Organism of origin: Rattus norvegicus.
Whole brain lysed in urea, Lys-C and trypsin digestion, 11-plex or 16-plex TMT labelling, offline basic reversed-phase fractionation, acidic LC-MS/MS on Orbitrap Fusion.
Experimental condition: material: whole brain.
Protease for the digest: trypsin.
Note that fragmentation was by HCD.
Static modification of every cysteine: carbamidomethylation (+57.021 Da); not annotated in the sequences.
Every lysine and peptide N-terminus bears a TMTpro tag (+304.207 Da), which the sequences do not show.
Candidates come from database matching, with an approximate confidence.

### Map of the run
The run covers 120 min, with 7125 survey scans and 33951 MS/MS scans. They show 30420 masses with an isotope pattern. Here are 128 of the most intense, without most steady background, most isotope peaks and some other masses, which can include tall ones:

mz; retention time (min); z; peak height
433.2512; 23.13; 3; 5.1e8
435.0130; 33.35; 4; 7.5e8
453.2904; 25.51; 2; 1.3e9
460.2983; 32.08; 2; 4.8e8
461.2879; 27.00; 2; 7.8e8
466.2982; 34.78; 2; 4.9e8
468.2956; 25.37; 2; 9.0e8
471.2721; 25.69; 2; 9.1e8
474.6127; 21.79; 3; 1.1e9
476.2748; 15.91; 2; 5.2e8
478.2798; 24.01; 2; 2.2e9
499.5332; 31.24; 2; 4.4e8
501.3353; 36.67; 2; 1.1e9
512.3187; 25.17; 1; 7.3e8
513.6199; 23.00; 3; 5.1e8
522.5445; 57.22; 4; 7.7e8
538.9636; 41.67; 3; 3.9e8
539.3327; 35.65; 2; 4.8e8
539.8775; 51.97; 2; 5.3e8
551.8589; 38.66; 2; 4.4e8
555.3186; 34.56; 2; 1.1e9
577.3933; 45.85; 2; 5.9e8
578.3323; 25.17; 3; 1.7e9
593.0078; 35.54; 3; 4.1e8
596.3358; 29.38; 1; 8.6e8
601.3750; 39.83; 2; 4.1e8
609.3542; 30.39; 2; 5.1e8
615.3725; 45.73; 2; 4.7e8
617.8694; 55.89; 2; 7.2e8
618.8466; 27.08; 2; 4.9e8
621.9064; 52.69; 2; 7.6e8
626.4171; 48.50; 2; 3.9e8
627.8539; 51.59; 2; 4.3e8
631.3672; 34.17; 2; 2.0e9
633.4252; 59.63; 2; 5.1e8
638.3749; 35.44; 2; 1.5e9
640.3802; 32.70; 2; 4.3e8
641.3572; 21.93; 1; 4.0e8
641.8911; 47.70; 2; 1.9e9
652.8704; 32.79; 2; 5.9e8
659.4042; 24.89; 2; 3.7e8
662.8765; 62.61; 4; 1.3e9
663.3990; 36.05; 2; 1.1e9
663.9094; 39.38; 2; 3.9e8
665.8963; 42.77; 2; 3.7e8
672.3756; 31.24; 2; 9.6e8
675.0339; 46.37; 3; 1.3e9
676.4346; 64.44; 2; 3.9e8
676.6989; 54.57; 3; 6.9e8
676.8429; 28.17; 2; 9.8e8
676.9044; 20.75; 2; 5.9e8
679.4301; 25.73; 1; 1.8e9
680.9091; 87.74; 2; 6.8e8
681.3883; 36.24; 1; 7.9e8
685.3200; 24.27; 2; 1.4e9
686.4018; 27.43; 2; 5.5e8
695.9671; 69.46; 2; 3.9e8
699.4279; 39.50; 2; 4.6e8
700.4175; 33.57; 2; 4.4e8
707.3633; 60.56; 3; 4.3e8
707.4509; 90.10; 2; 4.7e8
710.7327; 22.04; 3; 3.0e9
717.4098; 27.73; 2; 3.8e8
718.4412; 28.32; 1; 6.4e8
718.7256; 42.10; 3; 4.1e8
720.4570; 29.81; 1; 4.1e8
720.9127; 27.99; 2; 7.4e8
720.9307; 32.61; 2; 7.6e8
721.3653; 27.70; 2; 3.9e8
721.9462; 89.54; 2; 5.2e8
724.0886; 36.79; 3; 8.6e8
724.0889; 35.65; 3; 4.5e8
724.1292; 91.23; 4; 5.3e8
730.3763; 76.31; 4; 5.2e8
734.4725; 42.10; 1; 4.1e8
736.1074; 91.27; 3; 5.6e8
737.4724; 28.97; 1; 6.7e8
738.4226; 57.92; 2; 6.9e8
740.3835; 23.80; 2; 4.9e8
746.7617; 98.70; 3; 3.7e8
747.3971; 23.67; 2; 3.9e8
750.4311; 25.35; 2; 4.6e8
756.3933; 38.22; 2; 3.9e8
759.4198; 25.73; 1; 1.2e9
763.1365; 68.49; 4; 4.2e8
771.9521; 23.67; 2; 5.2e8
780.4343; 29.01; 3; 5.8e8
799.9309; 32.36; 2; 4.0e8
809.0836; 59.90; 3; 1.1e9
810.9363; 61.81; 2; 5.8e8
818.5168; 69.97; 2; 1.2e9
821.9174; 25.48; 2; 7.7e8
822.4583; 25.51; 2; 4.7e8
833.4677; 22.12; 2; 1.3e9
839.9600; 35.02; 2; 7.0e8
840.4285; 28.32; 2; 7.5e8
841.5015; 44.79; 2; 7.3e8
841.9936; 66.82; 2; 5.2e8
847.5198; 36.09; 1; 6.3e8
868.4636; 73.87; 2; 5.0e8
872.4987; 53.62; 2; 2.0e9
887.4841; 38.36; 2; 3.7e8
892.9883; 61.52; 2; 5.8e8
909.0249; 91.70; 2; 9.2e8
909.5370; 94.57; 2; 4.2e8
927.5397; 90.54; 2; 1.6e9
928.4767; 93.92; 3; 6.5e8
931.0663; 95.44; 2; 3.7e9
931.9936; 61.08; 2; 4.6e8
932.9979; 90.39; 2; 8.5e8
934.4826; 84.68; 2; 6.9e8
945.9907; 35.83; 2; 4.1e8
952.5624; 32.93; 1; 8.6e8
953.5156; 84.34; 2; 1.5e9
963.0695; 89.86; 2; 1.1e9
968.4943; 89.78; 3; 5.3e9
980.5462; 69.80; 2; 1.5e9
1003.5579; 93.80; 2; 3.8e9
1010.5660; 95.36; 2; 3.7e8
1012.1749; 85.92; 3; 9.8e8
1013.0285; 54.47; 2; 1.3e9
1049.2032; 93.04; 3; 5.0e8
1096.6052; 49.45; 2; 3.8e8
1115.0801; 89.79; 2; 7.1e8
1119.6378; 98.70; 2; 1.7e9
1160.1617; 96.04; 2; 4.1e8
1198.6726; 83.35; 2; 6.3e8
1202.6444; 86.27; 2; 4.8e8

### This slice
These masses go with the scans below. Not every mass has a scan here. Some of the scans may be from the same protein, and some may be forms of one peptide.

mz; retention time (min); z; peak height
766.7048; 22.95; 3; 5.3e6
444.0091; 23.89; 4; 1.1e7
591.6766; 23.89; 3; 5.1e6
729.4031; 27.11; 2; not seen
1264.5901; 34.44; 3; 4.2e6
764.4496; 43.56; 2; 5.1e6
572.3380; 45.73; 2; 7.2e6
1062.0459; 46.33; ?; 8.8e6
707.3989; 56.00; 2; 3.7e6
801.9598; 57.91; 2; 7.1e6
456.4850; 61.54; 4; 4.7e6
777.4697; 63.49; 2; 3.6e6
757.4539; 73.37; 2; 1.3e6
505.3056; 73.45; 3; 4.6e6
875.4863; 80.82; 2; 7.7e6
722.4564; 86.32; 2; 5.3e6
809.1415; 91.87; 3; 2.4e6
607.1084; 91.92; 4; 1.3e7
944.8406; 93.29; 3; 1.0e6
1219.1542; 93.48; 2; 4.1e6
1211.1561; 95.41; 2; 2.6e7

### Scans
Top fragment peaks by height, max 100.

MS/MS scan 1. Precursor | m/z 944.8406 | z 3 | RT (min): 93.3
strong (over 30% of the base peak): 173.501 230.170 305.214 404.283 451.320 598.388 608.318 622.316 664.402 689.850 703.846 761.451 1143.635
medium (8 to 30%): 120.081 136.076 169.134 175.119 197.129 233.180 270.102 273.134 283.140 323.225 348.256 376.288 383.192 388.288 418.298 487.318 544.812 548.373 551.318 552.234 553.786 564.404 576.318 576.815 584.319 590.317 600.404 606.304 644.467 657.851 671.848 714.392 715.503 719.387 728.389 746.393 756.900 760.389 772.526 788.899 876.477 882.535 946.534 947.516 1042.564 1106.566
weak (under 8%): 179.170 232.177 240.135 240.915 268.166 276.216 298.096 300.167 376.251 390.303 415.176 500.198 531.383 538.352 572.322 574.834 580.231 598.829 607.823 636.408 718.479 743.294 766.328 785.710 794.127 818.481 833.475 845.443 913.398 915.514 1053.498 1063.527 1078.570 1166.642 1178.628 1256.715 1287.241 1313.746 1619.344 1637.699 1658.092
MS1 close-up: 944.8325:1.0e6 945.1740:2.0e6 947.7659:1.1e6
Fragment ions: 451.320 is y1 +K, 598.388 is y2 +F, 876.477 is y4 +DY, 947.516 is y5 +A, 1143.635 is y7 +PV, 572.322 is y7++, 1256.715 is y8 +L, 1313.746 is y9 +G, 404.283 is b1 +V, 551.318 is b2 +M[Oxidation], 664.402 is b3 +L, 761.451 is b4 +P, 818.481 is b5 +G, 946.534 is b6 +Q, 1106.566 is b7 +C, 622.316 is b8++ +H, 703.846 is b9++ +Y, 760.389 is b10++ +L, 788.899 is b11++ +G, 845.443 is b12++ +L, 487.318 is b2-CH4SO, 600.404 is b3-CH4SO, 882.535 is b6-CH4SO, 1042.564 is b7-CH4SO, 376.288 is a1, 636.408 is a3, 1078.570 is a7, 169.134 is internal PV-CO, 197.129 is internal PV, 268.166 is internal LPG, 270.102 is internal CH-CO, 283.140 is internal PGQ, 298.096 is internal CH, 383.192 is internal PVAD, 580.231 is internal PGQCH, 743.294 is internal PGQCHY, 120.081 is imm(F), 136.076 is imm(Y), 305.214 is intact tag
Assignment: VM[Oxidation]LPGQCHYLGLPVADYFK
Probability: 99%

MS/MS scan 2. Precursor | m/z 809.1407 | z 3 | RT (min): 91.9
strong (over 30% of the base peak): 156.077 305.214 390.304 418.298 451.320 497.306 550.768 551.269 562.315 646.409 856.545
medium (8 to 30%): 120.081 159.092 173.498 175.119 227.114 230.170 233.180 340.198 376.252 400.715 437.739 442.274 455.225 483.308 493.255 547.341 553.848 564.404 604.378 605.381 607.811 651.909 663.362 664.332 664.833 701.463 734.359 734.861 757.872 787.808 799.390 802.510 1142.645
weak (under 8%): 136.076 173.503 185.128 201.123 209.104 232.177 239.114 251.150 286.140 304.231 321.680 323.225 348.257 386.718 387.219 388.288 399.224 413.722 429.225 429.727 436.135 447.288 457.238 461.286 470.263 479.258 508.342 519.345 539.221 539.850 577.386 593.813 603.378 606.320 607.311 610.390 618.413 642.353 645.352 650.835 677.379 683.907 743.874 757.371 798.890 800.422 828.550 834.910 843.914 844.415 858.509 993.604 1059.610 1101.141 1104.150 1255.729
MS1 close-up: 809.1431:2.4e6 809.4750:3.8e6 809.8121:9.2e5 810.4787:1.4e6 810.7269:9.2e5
Fragment ions: 451.320 is y1 +K, 564.404 is y2 +L, 701.463 is y3 +H, 802.510 is y4 +T, 1059.610 is y6 +EQ, 418.298 is b1 +I, 547.341 is b2 +E, 646.409 is b3 +V, 856.545 is b5 +PL, 993.604 is b6 +H, 497.306 is b6++, 553.848 is b7++ +L, 610.390 is b8++ +L, 683.907 is b9++ +M[Oxidation], 1142.645 is y7-CH4SO, 1255.729 is y8-CH4SO, 390.304 is a1, 519.345 is a2, 618.413 is a3, 828.550 is a5, 787.808 is prec-CH4SO+++, 461.286 is internal PLHL, 305.214 is intact tag
Assignment: IEVPLHLLM[Oxidation]EQTHLK
Probability: 99%

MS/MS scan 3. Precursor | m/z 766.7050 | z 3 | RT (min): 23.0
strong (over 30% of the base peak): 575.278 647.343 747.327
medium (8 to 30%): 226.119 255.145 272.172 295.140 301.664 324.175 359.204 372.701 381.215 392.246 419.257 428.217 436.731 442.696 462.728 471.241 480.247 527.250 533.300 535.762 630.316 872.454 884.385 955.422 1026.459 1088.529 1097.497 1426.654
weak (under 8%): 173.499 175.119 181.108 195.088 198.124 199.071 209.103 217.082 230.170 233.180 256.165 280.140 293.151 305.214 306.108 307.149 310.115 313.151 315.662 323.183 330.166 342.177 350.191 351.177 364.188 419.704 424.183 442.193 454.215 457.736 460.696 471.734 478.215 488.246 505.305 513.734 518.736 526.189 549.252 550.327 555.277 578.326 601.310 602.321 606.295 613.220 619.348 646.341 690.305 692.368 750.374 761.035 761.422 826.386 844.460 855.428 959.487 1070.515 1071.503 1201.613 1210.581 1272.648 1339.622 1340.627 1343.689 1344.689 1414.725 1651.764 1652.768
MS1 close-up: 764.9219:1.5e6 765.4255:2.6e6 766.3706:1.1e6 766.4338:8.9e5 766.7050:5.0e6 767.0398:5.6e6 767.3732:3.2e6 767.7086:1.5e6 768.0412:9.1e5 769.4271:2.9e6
Fragment ions: 175.119 is y1 +R, 272.172 is y2 +P, 359.204 is y3 +S, 488.246 is y4 +E, 575.278 is y5 +S, 690.305 is y6 +D, 747.327 is y7 +G, 884.385 is y8 +H, 442.696 is y8++, 955.422 is y9 +A, 478.215 is y9++, 1026.459 is y10 +A, 513.734 is y10++, 1097.497 is y11 +A, 549.252 is y11++, 1210.581 is y12 +L, 1339.622 is y13 +E, 1426.654 is y14 +S, 1651.764 is y16 +PQ, 826.386 is y16++, 419.257 is b1 +N, 533.300 is b2 +N, 647.343 is b3 +N, 872.454 is b5 +PQ, 959.487 is b6 +S, 1088.529 is b7 +E, 1201.613 is b8 +L, 1272.648 is b9 +A, 1343.689 is b10 +A, 1414.725 is b11 +A, 255.145 is y2-NH3, 342.177 is y3-NH3, 630.316 is b3-NH3, 855.428 is b5-NH3, 1070.515 is b7-H2O, 1071.503 is b7-NH3, 505.305 is a2, 619.348 is a3, 844.460 is a5, 761.035 is prec-NH3+++, 181.108 is internal AH-CO, 195.088 is internal HG, 198.124 is internal PQ-CO, 199.071 is internal SE-H2O, 209.103 is internal AH, 217.082 is internal SE, 226.119 is internal PQ, 256.165 is internal LAA, 280.140 is internal AAH, 295.140 is internal PQS-H2O, 310.115 is internal HGD, 313.151 is internal PQS, 330.166 is internal SEL, 351.177 is internal AAAH, 442.193 is internal PQSE, 555.277 is internal PQSEL, 305.214 is intact tag, 1340.627 is y13 iso1, 1344.689 is b10 iso1, 1652.768 is y16 iso1
Assignment: NNNPQSELAAAHGDSESPR
Probability: 99%

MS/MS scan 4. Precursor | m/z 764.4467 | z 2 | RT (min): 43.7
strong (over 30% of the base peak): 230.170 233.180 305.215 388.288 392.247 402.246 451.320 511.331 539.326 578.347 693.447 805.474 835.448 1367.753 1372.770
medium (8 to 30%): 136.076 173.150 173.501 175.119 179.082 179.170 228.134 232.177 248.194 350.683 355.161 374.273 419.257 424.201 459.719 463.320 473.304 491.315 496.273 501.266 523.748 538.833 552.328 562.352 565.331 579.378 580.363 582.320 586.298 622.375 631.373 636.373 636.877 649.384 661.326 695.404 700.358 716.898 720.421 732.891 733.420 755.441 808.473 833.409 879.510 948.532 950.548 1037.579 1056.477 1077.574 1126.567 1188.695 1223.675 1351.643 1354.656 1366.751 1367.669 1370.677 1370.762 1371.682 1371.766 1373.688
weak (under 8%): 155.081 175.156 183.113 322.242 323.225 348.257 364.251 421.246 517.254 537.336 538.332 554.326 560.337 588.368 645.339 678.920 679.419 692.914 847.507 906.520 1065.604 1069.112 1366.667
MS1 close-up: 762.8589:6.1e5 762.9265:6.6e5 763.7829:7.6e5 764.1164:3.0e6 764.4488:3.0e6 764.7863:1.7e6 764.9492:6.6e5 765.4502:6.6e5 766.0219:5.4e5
Fragment ions: 451.320 is y1 +K, 580.363 is y2 +E, 693.447 is y3 +L, 808.473 is y4 +D, 879.510 is y5 +A, 950.548 is y6 +A, 1037.579 is y7 +S, 392.247 is b1 +S, 491.315 is b2 +V, 578.347 is b3 +S, 649.384 is b4 +A, 720.421 is b5 +A, 835.448 is b6 +D, 948.532 is b7 +L, 1077.574 is b8 +E, 562.352 is y2-H2O, 473.304 is b2-H2O, 560.337 is b3-H2O, 631.373 is b4-H2O, 364.251 is a1, 463.320 is a2, 755.441 is prec-H2O++, 305.215 is intact tag
Assignment: SVSAADLEK
Probability: 99%

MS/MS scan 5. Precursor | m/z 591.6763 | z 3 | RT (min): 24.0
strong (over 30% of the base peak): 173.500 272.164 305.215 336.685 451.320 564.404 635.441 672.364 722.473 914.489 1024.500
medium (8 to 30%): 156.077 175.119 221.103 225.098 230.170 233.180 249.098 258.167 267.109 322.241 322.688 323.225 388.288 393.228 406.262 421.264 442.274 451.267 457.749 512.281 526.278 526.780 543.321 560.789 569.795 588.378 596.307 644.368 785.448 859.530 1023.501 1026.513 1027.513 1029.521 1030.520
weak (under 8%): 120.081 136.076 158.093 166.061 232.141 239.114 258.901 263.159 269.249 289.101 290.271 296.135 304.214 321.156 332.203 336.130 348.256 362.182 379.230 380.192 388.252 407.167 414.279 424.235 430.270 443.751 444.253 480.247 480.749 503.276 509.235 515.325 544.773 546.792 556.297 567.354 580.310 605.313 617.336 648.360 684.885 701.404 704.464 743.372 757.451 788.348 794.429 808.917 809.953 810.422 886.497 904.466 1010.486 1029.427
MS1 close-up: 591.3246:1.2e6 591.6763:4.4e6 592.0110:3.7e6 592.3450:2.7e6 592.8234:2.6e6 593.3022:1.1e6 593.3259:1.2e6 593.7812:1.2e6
Fragment ions: 451.320 is y1 +K, 564.404 is y2 +I, 635.441 is y3 +A, 722.473 is y4 +S, 859.530 is y5 +H, 430.270 is y5++, 406.262 is b1 +T, 543.321 is b2 +H, 272.164 is b2++, 672.364 is b3 +E, 336.685 is b3++, 785.448 is b4 +L, 393.228 is b4++, 914.489 is b5 +E, 457.749 is b5++, 526.278 is b6++ +H, 569.795 is b7++ +S, 605.313 is b8++ +A, 704.464 is y4-H2O, 421.264 is y5-H2O++, 263.159 is b2-H2O++, 560.789 is b7-H2O++, 596.307 is b8-H2O++, 515.325 is a2, 644.368 is a3, 757.451 is a4, 886.497 is a5, 225.098 is internal HS, 239.114 is internal HE-CO, 249.098 is internal HE-H2O, 267.109 is internal HE, 296.135 is internal HSA, 362.182 is internal HEL-H2O, 380.192 is internal HEL, 509.235 is internal HELE, 305.215 is intact tag
Assignment: THELEHSAIK
Probability: 99%

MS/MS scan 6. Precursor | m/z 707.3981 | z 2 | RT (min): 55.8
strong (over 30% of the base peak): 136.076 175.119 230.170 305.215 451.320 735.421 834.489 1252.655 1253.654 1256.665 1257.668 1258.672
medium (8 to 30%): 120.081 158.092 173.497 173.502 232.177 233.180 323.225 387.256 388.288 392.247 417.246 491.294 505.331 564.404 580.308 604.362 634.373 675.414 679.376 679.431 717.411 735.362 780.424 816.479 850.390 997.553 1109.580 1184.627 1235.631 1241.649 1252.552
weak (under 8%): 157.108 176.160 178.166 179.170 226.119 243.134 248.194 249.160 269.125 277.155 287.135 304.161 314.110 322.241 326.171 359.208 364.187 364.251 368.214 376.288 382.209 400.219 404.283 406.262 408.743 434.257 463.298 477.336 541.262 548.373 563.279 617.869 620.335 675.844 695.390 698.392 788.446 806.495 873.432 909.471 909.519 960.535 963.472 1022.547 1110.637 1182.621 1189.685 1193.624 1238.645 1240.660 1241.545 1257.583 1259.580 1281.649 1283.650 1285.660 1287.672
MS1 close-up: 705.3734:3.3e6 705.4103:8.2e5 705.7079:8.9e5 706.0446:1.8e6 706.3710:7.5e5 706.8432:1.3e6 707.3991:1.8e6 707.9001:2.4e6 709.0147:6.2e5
Fragment ions: 175.119 is y1 +R, 304.161 is y2 +E, 417.246 is y3 +L, 580.308 is y4 +Y, 679.376 is y5 +V, 780.424 is y6 +T, 909.471 is y7 +E, 1022.547 is y8 +L, 392.247 is b1 +S, 505.331 is b2 +L, 634.373 is b3 +E, 735.421 is b4 +T, 834.489 is b5 +V, 997.553 is b6 +Y, 1110.637 is b7 +L, 157.108 is y1-H2O, 158.092 is y1-NH3, 287.135 is y2-NH3, 400.219 is y3-NH3, 563.279 is y4-NH3, 717.411 is b4-H2O, 816.479 is b5-H2O, 364.251 is a1, 477.336 is a2, 806.495 is a5, 698.392 is prec-H2O++, 364.187 is internal TVY, 136.076 is imm(Y), 305.215 is intact tag
Assignment: SLETVYLER
Probability: 99%

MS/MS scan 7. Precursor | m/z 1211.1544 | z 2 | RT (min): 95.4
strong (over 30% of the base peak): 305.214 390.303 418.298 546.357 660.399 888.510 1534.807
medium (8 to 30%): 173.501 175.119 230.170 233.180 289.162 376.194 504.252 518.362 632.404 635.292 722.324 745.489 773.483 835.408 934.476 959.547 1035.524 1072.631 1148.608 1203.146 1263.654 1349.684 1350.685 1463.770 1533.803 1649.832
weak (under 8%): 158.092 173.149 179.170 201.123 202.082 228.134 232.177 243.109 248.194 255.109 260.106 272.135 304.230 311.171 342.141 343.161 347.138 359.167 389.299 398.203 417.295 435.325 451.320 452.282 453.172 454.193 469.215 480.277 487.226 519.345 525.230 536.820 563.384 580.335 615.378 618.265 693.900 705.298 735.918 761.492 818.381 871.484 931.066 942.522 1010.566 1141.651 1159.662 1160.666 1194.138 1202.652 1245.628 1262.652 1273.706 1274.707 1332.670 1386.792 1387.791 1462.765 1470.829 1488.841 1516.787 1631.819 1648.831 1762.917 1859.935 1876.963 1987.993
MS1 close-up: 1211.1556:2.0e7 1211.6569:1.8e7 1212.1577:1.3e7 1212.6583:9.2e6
Fragment ions: 175.119 is y1 +R, 289.162 is y2 +N, 376.194 is y3 +S, 504.252 is y4 +Q, 635.292 is y5 +M, 722.324 is y6 +S, 835.408 is y7 +L, 934.476 is y8 +V, 1035.524 is y9 +T, 1148.608 is y10 +L, 1262.652 is y11 +N, 1349.684 is y12 +S, 1462.765 is y13 +L, 1533.803 is y14 +A, 1648.831 is y15 +D, 418.298 is b1 +L, 546.357 is b2 +Q, 660.399 is b3 +N, 773.483 is b4 +L, 888.510 is b5 +D, 959.547 is b6 +A, 1072.631 is b7 +L, 1159.662 is b8 +S, 1273.706 is b9 +N, 1386.792 is b10 +L, 158.092 is y1-NH3, 272.135 is y2-NH3, 359.167 is y3-NH3, 487.226 is y4-NH3, 618.265 is y5-NH3, 705.298 is y6-NH3, 818.381 is y7-NH3, 1245.628 is y11-NH3, 1516.787 is y14-NH3, 871.484 is b5-NH3, 942.522 is b6-NH3, 1141.651 is b8-H2O, 390.303 is a1, 518.362 is a2, 632.404 is a3, 745.489 is a4, 1202.652 is prec-NH3++, 201.123 is internal LS, 202.082 is internal SN, 228.134 is internal NL, 243.109 is internal QN, 260.106 is internal MQ, 343.161 is internal NLD, 347.138 is internal SMQ, 305.214 is intact tag, 1160.666 is b8 iso1, 1203.146 is prec-NH3++ iso1, 1263.654 is y11 iso1, 1274.707 is b9 iso1, 1350.685 is y12 iso1, 1387.791 is b10 iso1, 1534.807 is y14 iso1
Assignment: LQNLDALSNLTVLSMQSNR
Probability: 99%

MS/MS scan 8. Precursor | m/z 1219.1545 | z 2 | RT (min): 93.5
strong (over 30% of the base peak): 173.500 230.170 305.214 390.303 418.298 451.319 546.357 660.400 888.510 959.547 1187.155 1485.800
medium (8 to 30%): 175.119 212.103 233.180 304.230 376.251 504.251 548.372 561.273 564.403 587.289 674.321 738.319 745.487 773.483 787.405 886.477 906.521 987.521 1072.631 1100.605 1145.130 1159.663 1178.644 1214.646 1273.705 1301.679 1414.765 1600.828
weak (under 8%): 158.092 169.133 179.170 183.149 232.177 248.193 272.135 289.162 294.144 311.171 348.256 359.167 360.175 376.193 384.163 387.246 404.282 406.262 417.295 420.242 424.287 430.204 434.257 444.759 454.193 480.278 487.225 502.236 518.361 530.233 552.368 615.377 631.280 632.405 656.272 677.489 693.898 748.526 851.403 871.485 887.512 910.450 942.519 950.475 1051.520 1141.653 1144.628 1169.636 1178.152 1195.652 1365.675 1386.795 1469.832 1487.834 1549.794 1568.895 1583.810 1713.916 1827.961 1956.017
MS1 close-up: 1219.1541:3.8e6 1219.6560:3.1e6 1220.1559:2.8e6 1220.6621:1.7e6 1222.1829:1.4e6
Compared with scan 7, this peptide measures about 16.00 Da heavier. The peaks in common include scan 7's b7, b8, b9, b10, y1, y2, y3 and y4. Moved by the same mass: scan 7's y6 to 738.319, y7 to 851.403, y8 to 950.475, y9 to 1051.520, y12 to 1365.675.
Fragment ions: 175.119 is y1 +R, 289.162 is y2 +N, 376.193 is y3 +S, 504.251 is y4 +Q, 738.319 is y6 +SM[Oxidation], 851.403 is y7 +L, 950.475 is y8 +V, 1051.520 is y9 +T, 1365.675 is y12 +SNL, 1549.794 is y14 +AL, 418.298 is b1 +L, 546.357 is b2 +Q, 660.400 is b3 +N, 773.483 is b4 +L, 888.510 is b5 +D, 959.547 is b6 +A, 1072.631 is b7 +L, 1159.663 is b8 +S, 1273.705 is b9 +N, 1386.795 is b10 +L, 1487.834 is b11 +T, 158.092 is y1-NH3, 272.135 is y2-NH3, 359.167 is y3-NH3, 487.225 is y4-NH3, 587.289 is y5-CH4SO, 674.321 is y6-CH4SO, 787.405 is y7-CH4SO, 886.477 is y8-CH4SO, 987.521 is y9-CH4SO, 1100.605 is y10-CH4SO, 1214.646 is y11-CH4SO, 1301.679 is y12-CH4SO, 1414.765 is y13-CH4SO, 1485.800 is y14-CH4SO, 1600.828 is y15-CH4SO, 1713.916 is y16-CH4SO, 1827.961 is y17-CH4SO, 1956.017 is y18-CH4SO, 871.485 is b5-NH3, 942.519 is b6-NH3, 1141.653 is b8-H2O, 1469.832 is b11-H2O, 1568.895 is b12-H2O, 390.303 is a1, 518.361 is a2, 632.405 is a3, 745.487 is a4, 1187.155 is prec-CH4SO++, 305.214 is intact tag
Assignment: LQNLDALSNLTVLSM[Oxidation]QSNR
Probability: 99%

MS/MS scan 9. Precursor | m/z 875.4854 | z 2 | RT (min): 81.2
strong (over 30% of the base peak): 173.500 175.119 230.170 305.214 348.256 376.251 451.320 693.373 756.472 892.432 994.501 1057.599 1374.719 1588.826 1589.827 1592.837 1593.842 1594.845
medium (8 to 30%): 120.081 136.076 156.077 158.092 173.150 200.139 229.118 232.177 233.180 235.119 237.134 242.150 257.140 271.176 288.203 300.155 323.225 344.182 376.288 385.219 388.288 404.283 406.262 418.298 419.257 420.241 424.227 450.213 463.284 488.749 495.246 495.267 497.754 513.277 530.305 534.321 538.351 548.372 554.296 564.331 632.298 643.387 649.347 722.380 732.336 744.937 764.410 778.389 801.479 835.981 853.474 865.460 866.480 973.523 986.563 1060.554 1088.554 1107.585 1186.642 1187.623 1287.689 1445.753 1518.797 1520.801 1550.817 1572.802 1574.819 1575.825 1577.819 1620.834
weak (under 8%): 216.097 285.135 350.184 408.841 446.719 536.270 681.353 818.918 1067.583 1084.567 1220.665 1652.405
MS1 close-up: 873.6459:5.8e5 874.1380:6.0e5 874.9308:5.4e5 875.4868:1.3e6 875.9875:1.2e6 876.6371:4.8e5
Fragment ions: 175.119 is y1 +R, 288.203 is y2 +I, 530.305 is y4 +QN, 643.387 is y5 +L, 756.472 is y6 +L, 986.563 is y8 +TE, 1057.599 is y9 +A, 1186.642 is y10 +E, 1287.689 is y11 +T, 1374.719 is y12 +S, 376.251 is b1 +A, 463.284 is b2 +S, 564.331 is b3 +T, 693.373 is b4 +E, 764.410 is b5 +A, 865.460 is b6 +T, 994.501 is b7 +E, 1107.585 is b8 +L, 1220.665 is b9 +L, 158.092 is y1-NH3, 271.176 is y2-NH3, 385.219 is y3-NH3, 513.277 is y4-NH3, 1445.753 is b11-NH3, 348.256 is a1, 866.480 is prec-H2O++, 344.182 is internal TEL, 305.214 is intact tag
Assignment: ASTEATELLQNIR
Probability: 99%

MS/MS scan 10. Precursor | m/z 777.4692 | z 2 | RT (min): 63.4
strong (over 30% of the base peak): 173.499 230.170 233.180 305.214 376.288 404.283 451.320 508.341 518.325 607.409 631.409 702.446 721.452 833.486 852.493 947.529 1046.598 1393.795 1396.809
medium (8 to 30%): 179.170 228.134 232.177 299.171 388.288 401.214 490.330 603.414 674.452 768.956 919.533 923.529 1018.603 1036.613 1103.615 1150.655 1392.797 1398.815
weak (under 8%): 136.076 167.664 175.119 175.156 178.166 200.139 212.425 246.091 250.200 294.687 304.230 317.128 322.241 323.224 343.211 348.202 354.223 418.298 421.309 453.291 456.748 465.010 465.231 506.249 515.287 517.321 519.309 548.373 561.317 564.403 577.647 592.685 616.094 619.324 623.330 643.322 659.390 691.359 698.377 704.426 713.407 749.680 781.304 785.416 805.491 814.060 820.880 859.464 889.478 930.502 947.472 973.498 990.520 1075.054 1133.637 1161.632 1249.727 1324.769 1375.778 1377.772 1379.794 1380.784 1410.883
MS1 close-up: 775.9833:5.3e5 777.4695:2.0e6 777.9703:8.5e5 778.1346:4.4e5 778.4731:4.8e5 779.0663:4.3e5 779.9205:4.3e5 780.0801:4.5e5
Fragment ions: 451.320 is y1 +K, 508.341 is y2 +G, 607.409 is y3 +V, 721.452 is y4 +N, 852.493 is y5 +M, 923.529 is y6 +A, 1036.613 is y7 +L, 1150.655 is y8 +N, 404.283 is b1 +V, 518.325 is b2 +N, 631.409 is b3 +L, 702.446 is b4 +A, 833.486 is b5 +M, 947.529 is b6 +N, 1046.598 is b7 +V, 1103.615 is b8 +G, 704.426 is y4-NH3, 1133.637 is y8-NH3, 930.502 is b6-NH3, 376.288 is a1, 490.330 is a2, 603.414 is a3, 674.452 is a4, 805.491 is a5, 919.533 is a6, 1018.603 is a7, 768.956 is prec-NH3++, 200.139 is internal NL-CO, 228.134 is internal NL, 246.091 is internal MN, 299.171 is internal NLA, 317.128 is internal AMN, 305.214 is intact tag
Assignment: VNLAMNVGK
Probability: 99%

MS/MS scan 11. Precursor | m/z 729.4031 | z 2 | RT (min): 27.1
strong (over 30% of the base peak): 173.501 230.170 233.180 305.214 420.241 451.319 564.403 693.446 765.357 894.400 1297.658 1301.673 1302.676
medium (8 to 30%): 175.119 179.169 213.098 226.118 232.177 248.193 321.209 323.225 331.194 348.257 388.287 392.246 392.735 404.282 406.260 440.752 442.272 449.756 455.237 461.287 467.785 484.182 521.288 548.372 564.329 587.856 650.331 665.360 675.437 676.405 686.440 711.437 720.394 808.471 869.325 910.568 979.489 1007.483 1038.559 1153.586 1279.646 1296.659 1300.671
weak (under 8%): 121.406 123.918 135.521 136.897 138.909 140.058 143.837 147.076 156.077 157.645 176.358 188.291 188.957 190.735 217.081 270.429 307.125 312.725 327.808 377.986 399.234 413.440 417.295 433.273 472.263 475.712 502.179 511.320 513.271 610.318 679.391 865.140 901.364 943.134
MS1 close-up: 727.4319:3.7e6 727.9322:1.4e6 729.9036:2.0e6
Fragment ions: 451.319 is y1 +K, 564.403 is y2 +I, 693.446 is y3 +E, 808.471 is y4 +D, 1038.559 is y6 +TE, 420.241 is b1 +D, 521.288 is b2 +T, 650.331 is b3 +E, 765.357 is b4 +D, 894.400 is b5 +E, 1007.483 is b6 +I, 675.437 is y3-H2O, 392.246 is a1, 979.489 is a6, 720.394 is prec-H2O++, 305.214 is intact tag
Assignment: DTEDEIK
Probability: 45%
Alternatives: DTEDELK (prob. 45%)

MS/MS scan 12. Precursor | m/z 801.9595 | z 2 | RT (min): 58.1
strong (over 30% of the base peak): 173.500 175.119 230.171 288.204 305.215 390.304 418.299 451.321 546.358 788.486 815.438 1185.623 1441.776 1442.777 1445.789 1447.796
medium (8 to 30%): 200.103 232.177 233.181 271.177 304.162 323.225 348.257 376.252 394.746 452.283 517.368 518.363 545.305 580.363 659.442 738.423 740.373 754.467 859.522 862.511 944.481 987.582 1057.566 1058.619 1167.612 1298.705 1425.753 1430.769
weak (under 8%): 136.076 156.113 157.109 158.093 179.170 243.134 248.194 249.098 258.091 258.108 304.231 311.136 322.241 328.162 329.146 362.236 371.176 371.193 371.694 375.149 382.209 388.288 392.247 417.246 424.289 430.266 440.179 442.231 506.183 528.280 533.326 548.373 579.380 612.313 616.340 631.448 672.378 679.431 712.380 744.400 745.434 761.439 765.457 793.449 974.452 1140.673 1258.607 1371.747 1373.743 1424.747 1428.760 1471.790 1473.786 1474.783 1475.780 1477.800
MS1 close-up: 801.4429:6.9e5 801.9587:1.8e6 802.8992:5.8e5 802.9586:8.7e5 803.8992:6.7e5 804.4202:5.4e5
Fragment ions: 175.119 is y1 +R, 288.204 is y2 +L, 417.246 is y3 +E, 545.305 is y4 +Q, 616.340 is y5 +A, 744.400 is y6 +Q, 815.438 is y7 +A, 944.481 is y8 +E, 1057.566 is y9 +L, 1185.623 is y10 +Q, 418.299 is b1 +L, 546.358 is b2 +Q, 659.442 is b3 +L, 788.486 is b4 +E, 859.522 is b5 +A, 987.582 is b6 +Q, 1058.619 is b7 +A, 157.109 is y1-H2O, 158.093 is y1-NH3, 271.177 is y2-NH3, 528.280 is y4-NH3, 1167.612 is y10-H2O, 1298.705 is b9-NH3, 390.304 is a1, 518.363 is a2, 631.448 is a3, 793.449 is prec-NH3++, 311.136 is internal EAQ-H2O, 328.162 is internal QAQ, 329.146 is internal EAQ, 371.193 is internal QLE, 442.231 is internal QLEA, 305.215 is intact tag
Assignment: LQLEAQAQELR
Probability: 99%

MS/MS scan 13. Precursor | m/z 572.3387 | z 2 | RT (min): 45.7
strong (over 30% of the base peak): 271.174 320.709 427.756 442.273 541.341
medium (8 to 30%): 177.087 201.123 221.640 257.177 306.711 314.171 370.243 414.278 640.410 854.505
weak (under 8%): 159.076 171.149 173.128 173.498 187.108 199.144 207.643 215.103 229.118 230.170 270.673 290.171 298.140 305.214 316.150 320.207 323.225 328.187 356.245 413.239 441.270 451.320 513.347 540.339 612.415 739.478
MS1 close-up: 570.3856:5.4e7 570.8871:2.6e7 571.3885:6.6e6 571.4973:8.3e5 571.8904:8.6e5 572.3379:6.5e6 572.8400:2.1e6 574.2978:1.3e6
Fragment ions: 177.087 is y2 +SA, 290.171 is y3 +L, 442.273 is b1 +H, 541.341 is b2 +V, 640.410 is b3 +V, 739.478 is b4 +V, 370.243 is b4++, 854.505 is b5 +D, 427.756 is b5++, 159.076 is y2-H2O, 414.278 is a1, 513.347 is a2, 612.415 is a3, 171.149 is internal VV-CO, 173.128 is internal LS-CO, 187.108 is internal VD-CO, 199.144 is internal VV, 201.123 is internal LS, 215.103 is internal VD, 229.118 is internal DL, 298.140 is internal DLS-H2O, 314.171 is internal VVD, 316.150 is internal DLS, 328.187 is internal VDL, 413.239 is internal VVVD, 305.214 is intact tag
Assignment: HVVVDLSA
Probability: 98%

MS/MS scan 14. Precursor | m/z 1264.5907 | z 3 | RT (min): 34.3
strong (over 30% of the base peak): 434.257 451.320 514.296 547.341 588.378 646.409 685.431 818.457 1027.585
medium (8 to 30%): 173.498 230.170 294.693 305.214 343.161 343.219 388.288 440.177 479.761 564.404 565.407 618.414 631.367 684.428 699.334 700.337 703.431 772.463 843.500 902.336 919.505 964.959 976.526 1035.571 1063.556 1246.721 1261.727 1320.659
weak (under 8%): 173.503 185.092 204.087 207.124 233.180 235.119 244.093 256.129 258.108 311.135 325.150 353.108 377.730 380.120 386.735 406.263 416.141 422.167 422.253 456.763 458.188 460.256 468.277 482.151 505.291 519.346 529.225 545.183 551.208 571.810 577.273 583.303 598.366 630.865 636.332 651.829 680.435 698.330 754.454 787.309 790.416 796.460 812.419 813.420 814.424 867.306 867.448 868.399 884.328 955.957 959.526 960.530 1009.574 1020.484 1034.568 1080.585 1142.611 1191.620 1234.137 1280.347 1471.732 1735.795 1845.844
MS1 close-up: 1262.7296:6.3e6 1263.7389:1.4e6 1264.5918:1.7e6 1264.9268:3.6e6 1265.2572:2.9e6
Fragment ions: 451.320 is y1 +K, 588.378 is y2 +H, 294.693 is y2++, 685.431 is y3 +P, 343.219 is y3++, 772.463 is y4 +S, 386.735 is y4++, 843.500 is y5 +A, 422.253 is y5++, 1027.585 is y7 +PS, 514.296 is y7++, 1142.611 is y8 +D, 571.810 is y8++, 636.332 is y9++ +E, 1471.732 is y11 +AE, 964.959 is y16++, 434.257 is b1 +E, 547.341 is b2 +L, 646.409 is b3 +V, 703.431 is b4 +G, 818.457 is b5 +D, 919.505 is b6 +T, 976.526 is b7 +G, 1063.556 is b8 +S, 1191.620 is b9 +Q, 1320.659 is b10 +E, 1735.795 is b14, 754.454 is y4-H2O, 377.730 is y4-H2O++, 456.763 is y6-H2O++, 1009.574 is y7-H2O, 505.291 is y7-H2O++, 955.957 is y16-H2O++, 1020.484 is y17-NH3++, 1845.844 is b15-H2O, 406.263 is a1, 519.346 is a2, 618.414 is a3, 185.092 is internal PS, 207.124 is internal PH-CO, 235.119 is internal PH, 244.093 is internal NE, 256.129 is internal PSA, 258.108 is internal QE, 343.161 is internal PSAS, 416.141 is internal EGDN, 458.188 is internal PSGSE, 529.225 is internal PSGSEA, 577.273 is internal PSASPH, 305.214 is intact tag
Assignment: ELVGDTGSQEGDNEQPSGSEAEEDPSASPHK
Probability: 99%

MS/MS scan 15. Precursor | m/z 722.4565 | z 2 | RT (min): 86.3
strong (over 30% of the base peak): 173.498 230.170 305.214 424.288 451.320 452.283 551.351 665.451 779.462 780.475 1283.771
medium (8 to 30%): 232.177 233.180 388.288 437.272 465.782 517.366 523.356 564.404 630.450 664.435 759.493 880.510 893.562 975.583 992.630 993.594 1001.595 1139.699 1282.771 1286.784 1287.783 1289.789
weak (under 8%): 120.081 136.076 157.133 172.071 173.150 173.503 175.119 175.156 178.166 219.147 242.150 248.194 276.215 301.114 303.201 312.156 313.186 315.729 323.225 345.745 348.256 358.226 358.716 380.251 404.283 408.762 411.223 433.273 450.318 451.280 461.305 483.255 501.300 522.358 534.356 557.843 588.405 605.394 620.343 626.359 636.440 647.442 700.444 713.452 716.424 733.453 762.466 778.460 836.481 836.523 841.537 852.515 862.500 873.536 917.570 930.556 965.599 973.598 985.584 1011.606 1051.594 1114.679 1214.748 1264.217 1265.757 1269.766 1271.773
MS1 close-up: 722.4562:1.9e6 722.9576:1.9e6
Fragment ions: 451.320 is y1 +K, 564.404 is y2 +L, 665.451 is y3 +T, 780.475 is y4 +D, 893.562 is y5 +L, 992.630 is y6 +V, 452.283 is b1 +F, 551.351 is b2 +V, 664.435 is b3 +L, 779.462 is b4 +D, 880.510 is b5 +T, 993.594 is b6 +L, 647.442 is y3-H2O, 762.466 is y4-H2O, 862.500 is b5-H2O, 975.583 is b6-H2O, 424.288 is a1, 523.356 is a2, 636.440 is a3, 852.515 is a5, 965.599 is a6, 713.452 is prec-H2O++, 120.081 is imm(F), 305.214 is intact tag
Assignment: FVLDTLK
Probability: 99%

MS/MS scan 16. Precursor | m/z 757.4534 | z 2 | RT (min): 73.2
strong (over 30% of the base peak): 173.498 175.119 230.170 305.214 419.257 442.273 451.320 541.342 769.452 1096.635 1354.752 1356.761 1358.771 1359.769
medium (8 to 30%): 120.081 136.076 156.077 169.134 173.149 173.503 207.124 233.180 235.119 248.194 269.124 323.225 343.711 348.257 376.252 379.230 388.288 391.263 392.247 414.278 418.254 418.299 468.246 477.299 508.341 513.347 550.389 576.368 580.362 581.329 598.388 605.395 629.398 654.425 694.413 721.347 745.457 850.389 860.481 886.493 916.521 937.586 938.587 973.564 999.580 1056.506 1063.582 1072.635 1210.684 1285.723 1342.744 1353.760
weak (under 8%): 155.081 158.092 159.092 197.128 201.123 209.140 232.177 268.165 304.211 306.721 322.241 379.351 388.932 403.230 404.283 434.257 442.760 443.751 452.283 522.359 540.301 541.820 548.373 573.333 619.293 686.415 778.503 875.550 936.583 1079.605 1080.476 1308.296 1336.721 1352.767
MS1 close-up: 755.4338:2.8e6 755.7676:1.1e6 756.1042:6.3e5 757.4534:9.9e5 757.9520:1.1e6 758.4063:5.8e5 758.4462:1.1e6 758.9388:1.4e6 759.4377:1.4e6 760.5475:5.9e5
Fragment ions: 451.320 is y1 +K, 598.388 is y2 +F, 745.457 is y3 +F, 860.481 is y4 +D, 973.564 is y5 +I, 1072.635 is y6 +V, 442.273 is b1 +H, 541.342 is b2 +V, 654.425 is b3 +I, 769.452 is b4 +D, 916.521 is b5 +F, 1063.582 is b6 +F, 414.278 is a1, 513.347 is a2, 120.081 is imm(F), 305.214 is intact tag
Assignment: HVIDFFK
Probability: 99%

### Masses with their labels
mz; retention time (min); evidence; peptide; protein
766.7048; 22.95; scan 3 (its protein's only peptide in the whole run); NNNPQSELAAAHGDSESPR; Sorbs1 (rests on one peptide)
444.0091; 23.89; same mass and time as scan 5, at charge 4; THELEHSAIK; Phkb
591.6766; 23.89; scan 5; THELEHSAIK; Phkb
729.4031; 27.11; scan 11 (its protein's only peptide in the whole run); DTEDEIK (I or L uncertain); Enpp2 (rests on one peptide)
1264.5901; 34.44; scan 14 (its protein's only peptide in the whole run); ELVGDTGSQEGDNEQPSGSEAEEDPSASPHK; Smim13 (rests on one peptide)
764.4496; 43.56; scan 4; SVSAADLEK; Katnal1
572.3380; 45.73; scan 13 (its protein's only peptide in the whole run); HVVVDLSA; Lgi3 (rests on one peptide)
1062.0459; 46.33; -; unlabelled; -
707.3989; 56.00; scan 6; SLETVYLER; Ppp1r7
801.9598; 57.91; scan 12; LQLEAQAQELR; Mrps26
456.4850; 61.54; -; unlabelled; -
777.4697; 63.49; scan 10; VNLAMNVGK; Pkm
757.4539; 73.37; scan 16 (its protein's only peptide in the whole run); HVIDFFK; Rbm12 (rests on one peptide)
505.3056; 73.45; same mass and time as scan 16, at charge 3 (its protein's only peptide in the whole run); HVIDFFK; Rbm12 (rests on one peptide)
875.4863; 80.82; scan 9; ASTEATELLQNIR; Cit
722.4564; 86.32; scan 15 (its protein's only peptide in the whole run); FVLDTLK; Ephx2 (rests on one peptide)
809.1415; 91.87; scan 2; IEVPLHLLM[Oxidation]EQTHLK; Hsph1
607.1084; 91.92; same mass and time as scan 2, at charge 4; IEVPLHLLM[Oxidation]EQTHLK; Hsph1
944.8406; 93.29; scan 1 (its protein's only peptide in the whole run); VM[Oxidation]LPGQCHYLGLPVADYFK; Eri3 (rests on one peptide)
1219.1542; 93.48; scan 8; LQNLDALSNLTVLSM[Oxidation]QSNR; Ppp1r7
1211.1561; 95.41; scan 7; LQNLDALSNLTVLSMQSNR; Ppp1r7

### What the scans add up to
- Scans 6, 7 and 8: 2 peptides of Protein phosphatase 1 regulatory subunit 7 (Ppp1r7, Q5HZV9). These scans cover residues 223-241 and 322-330 of its 360 residues.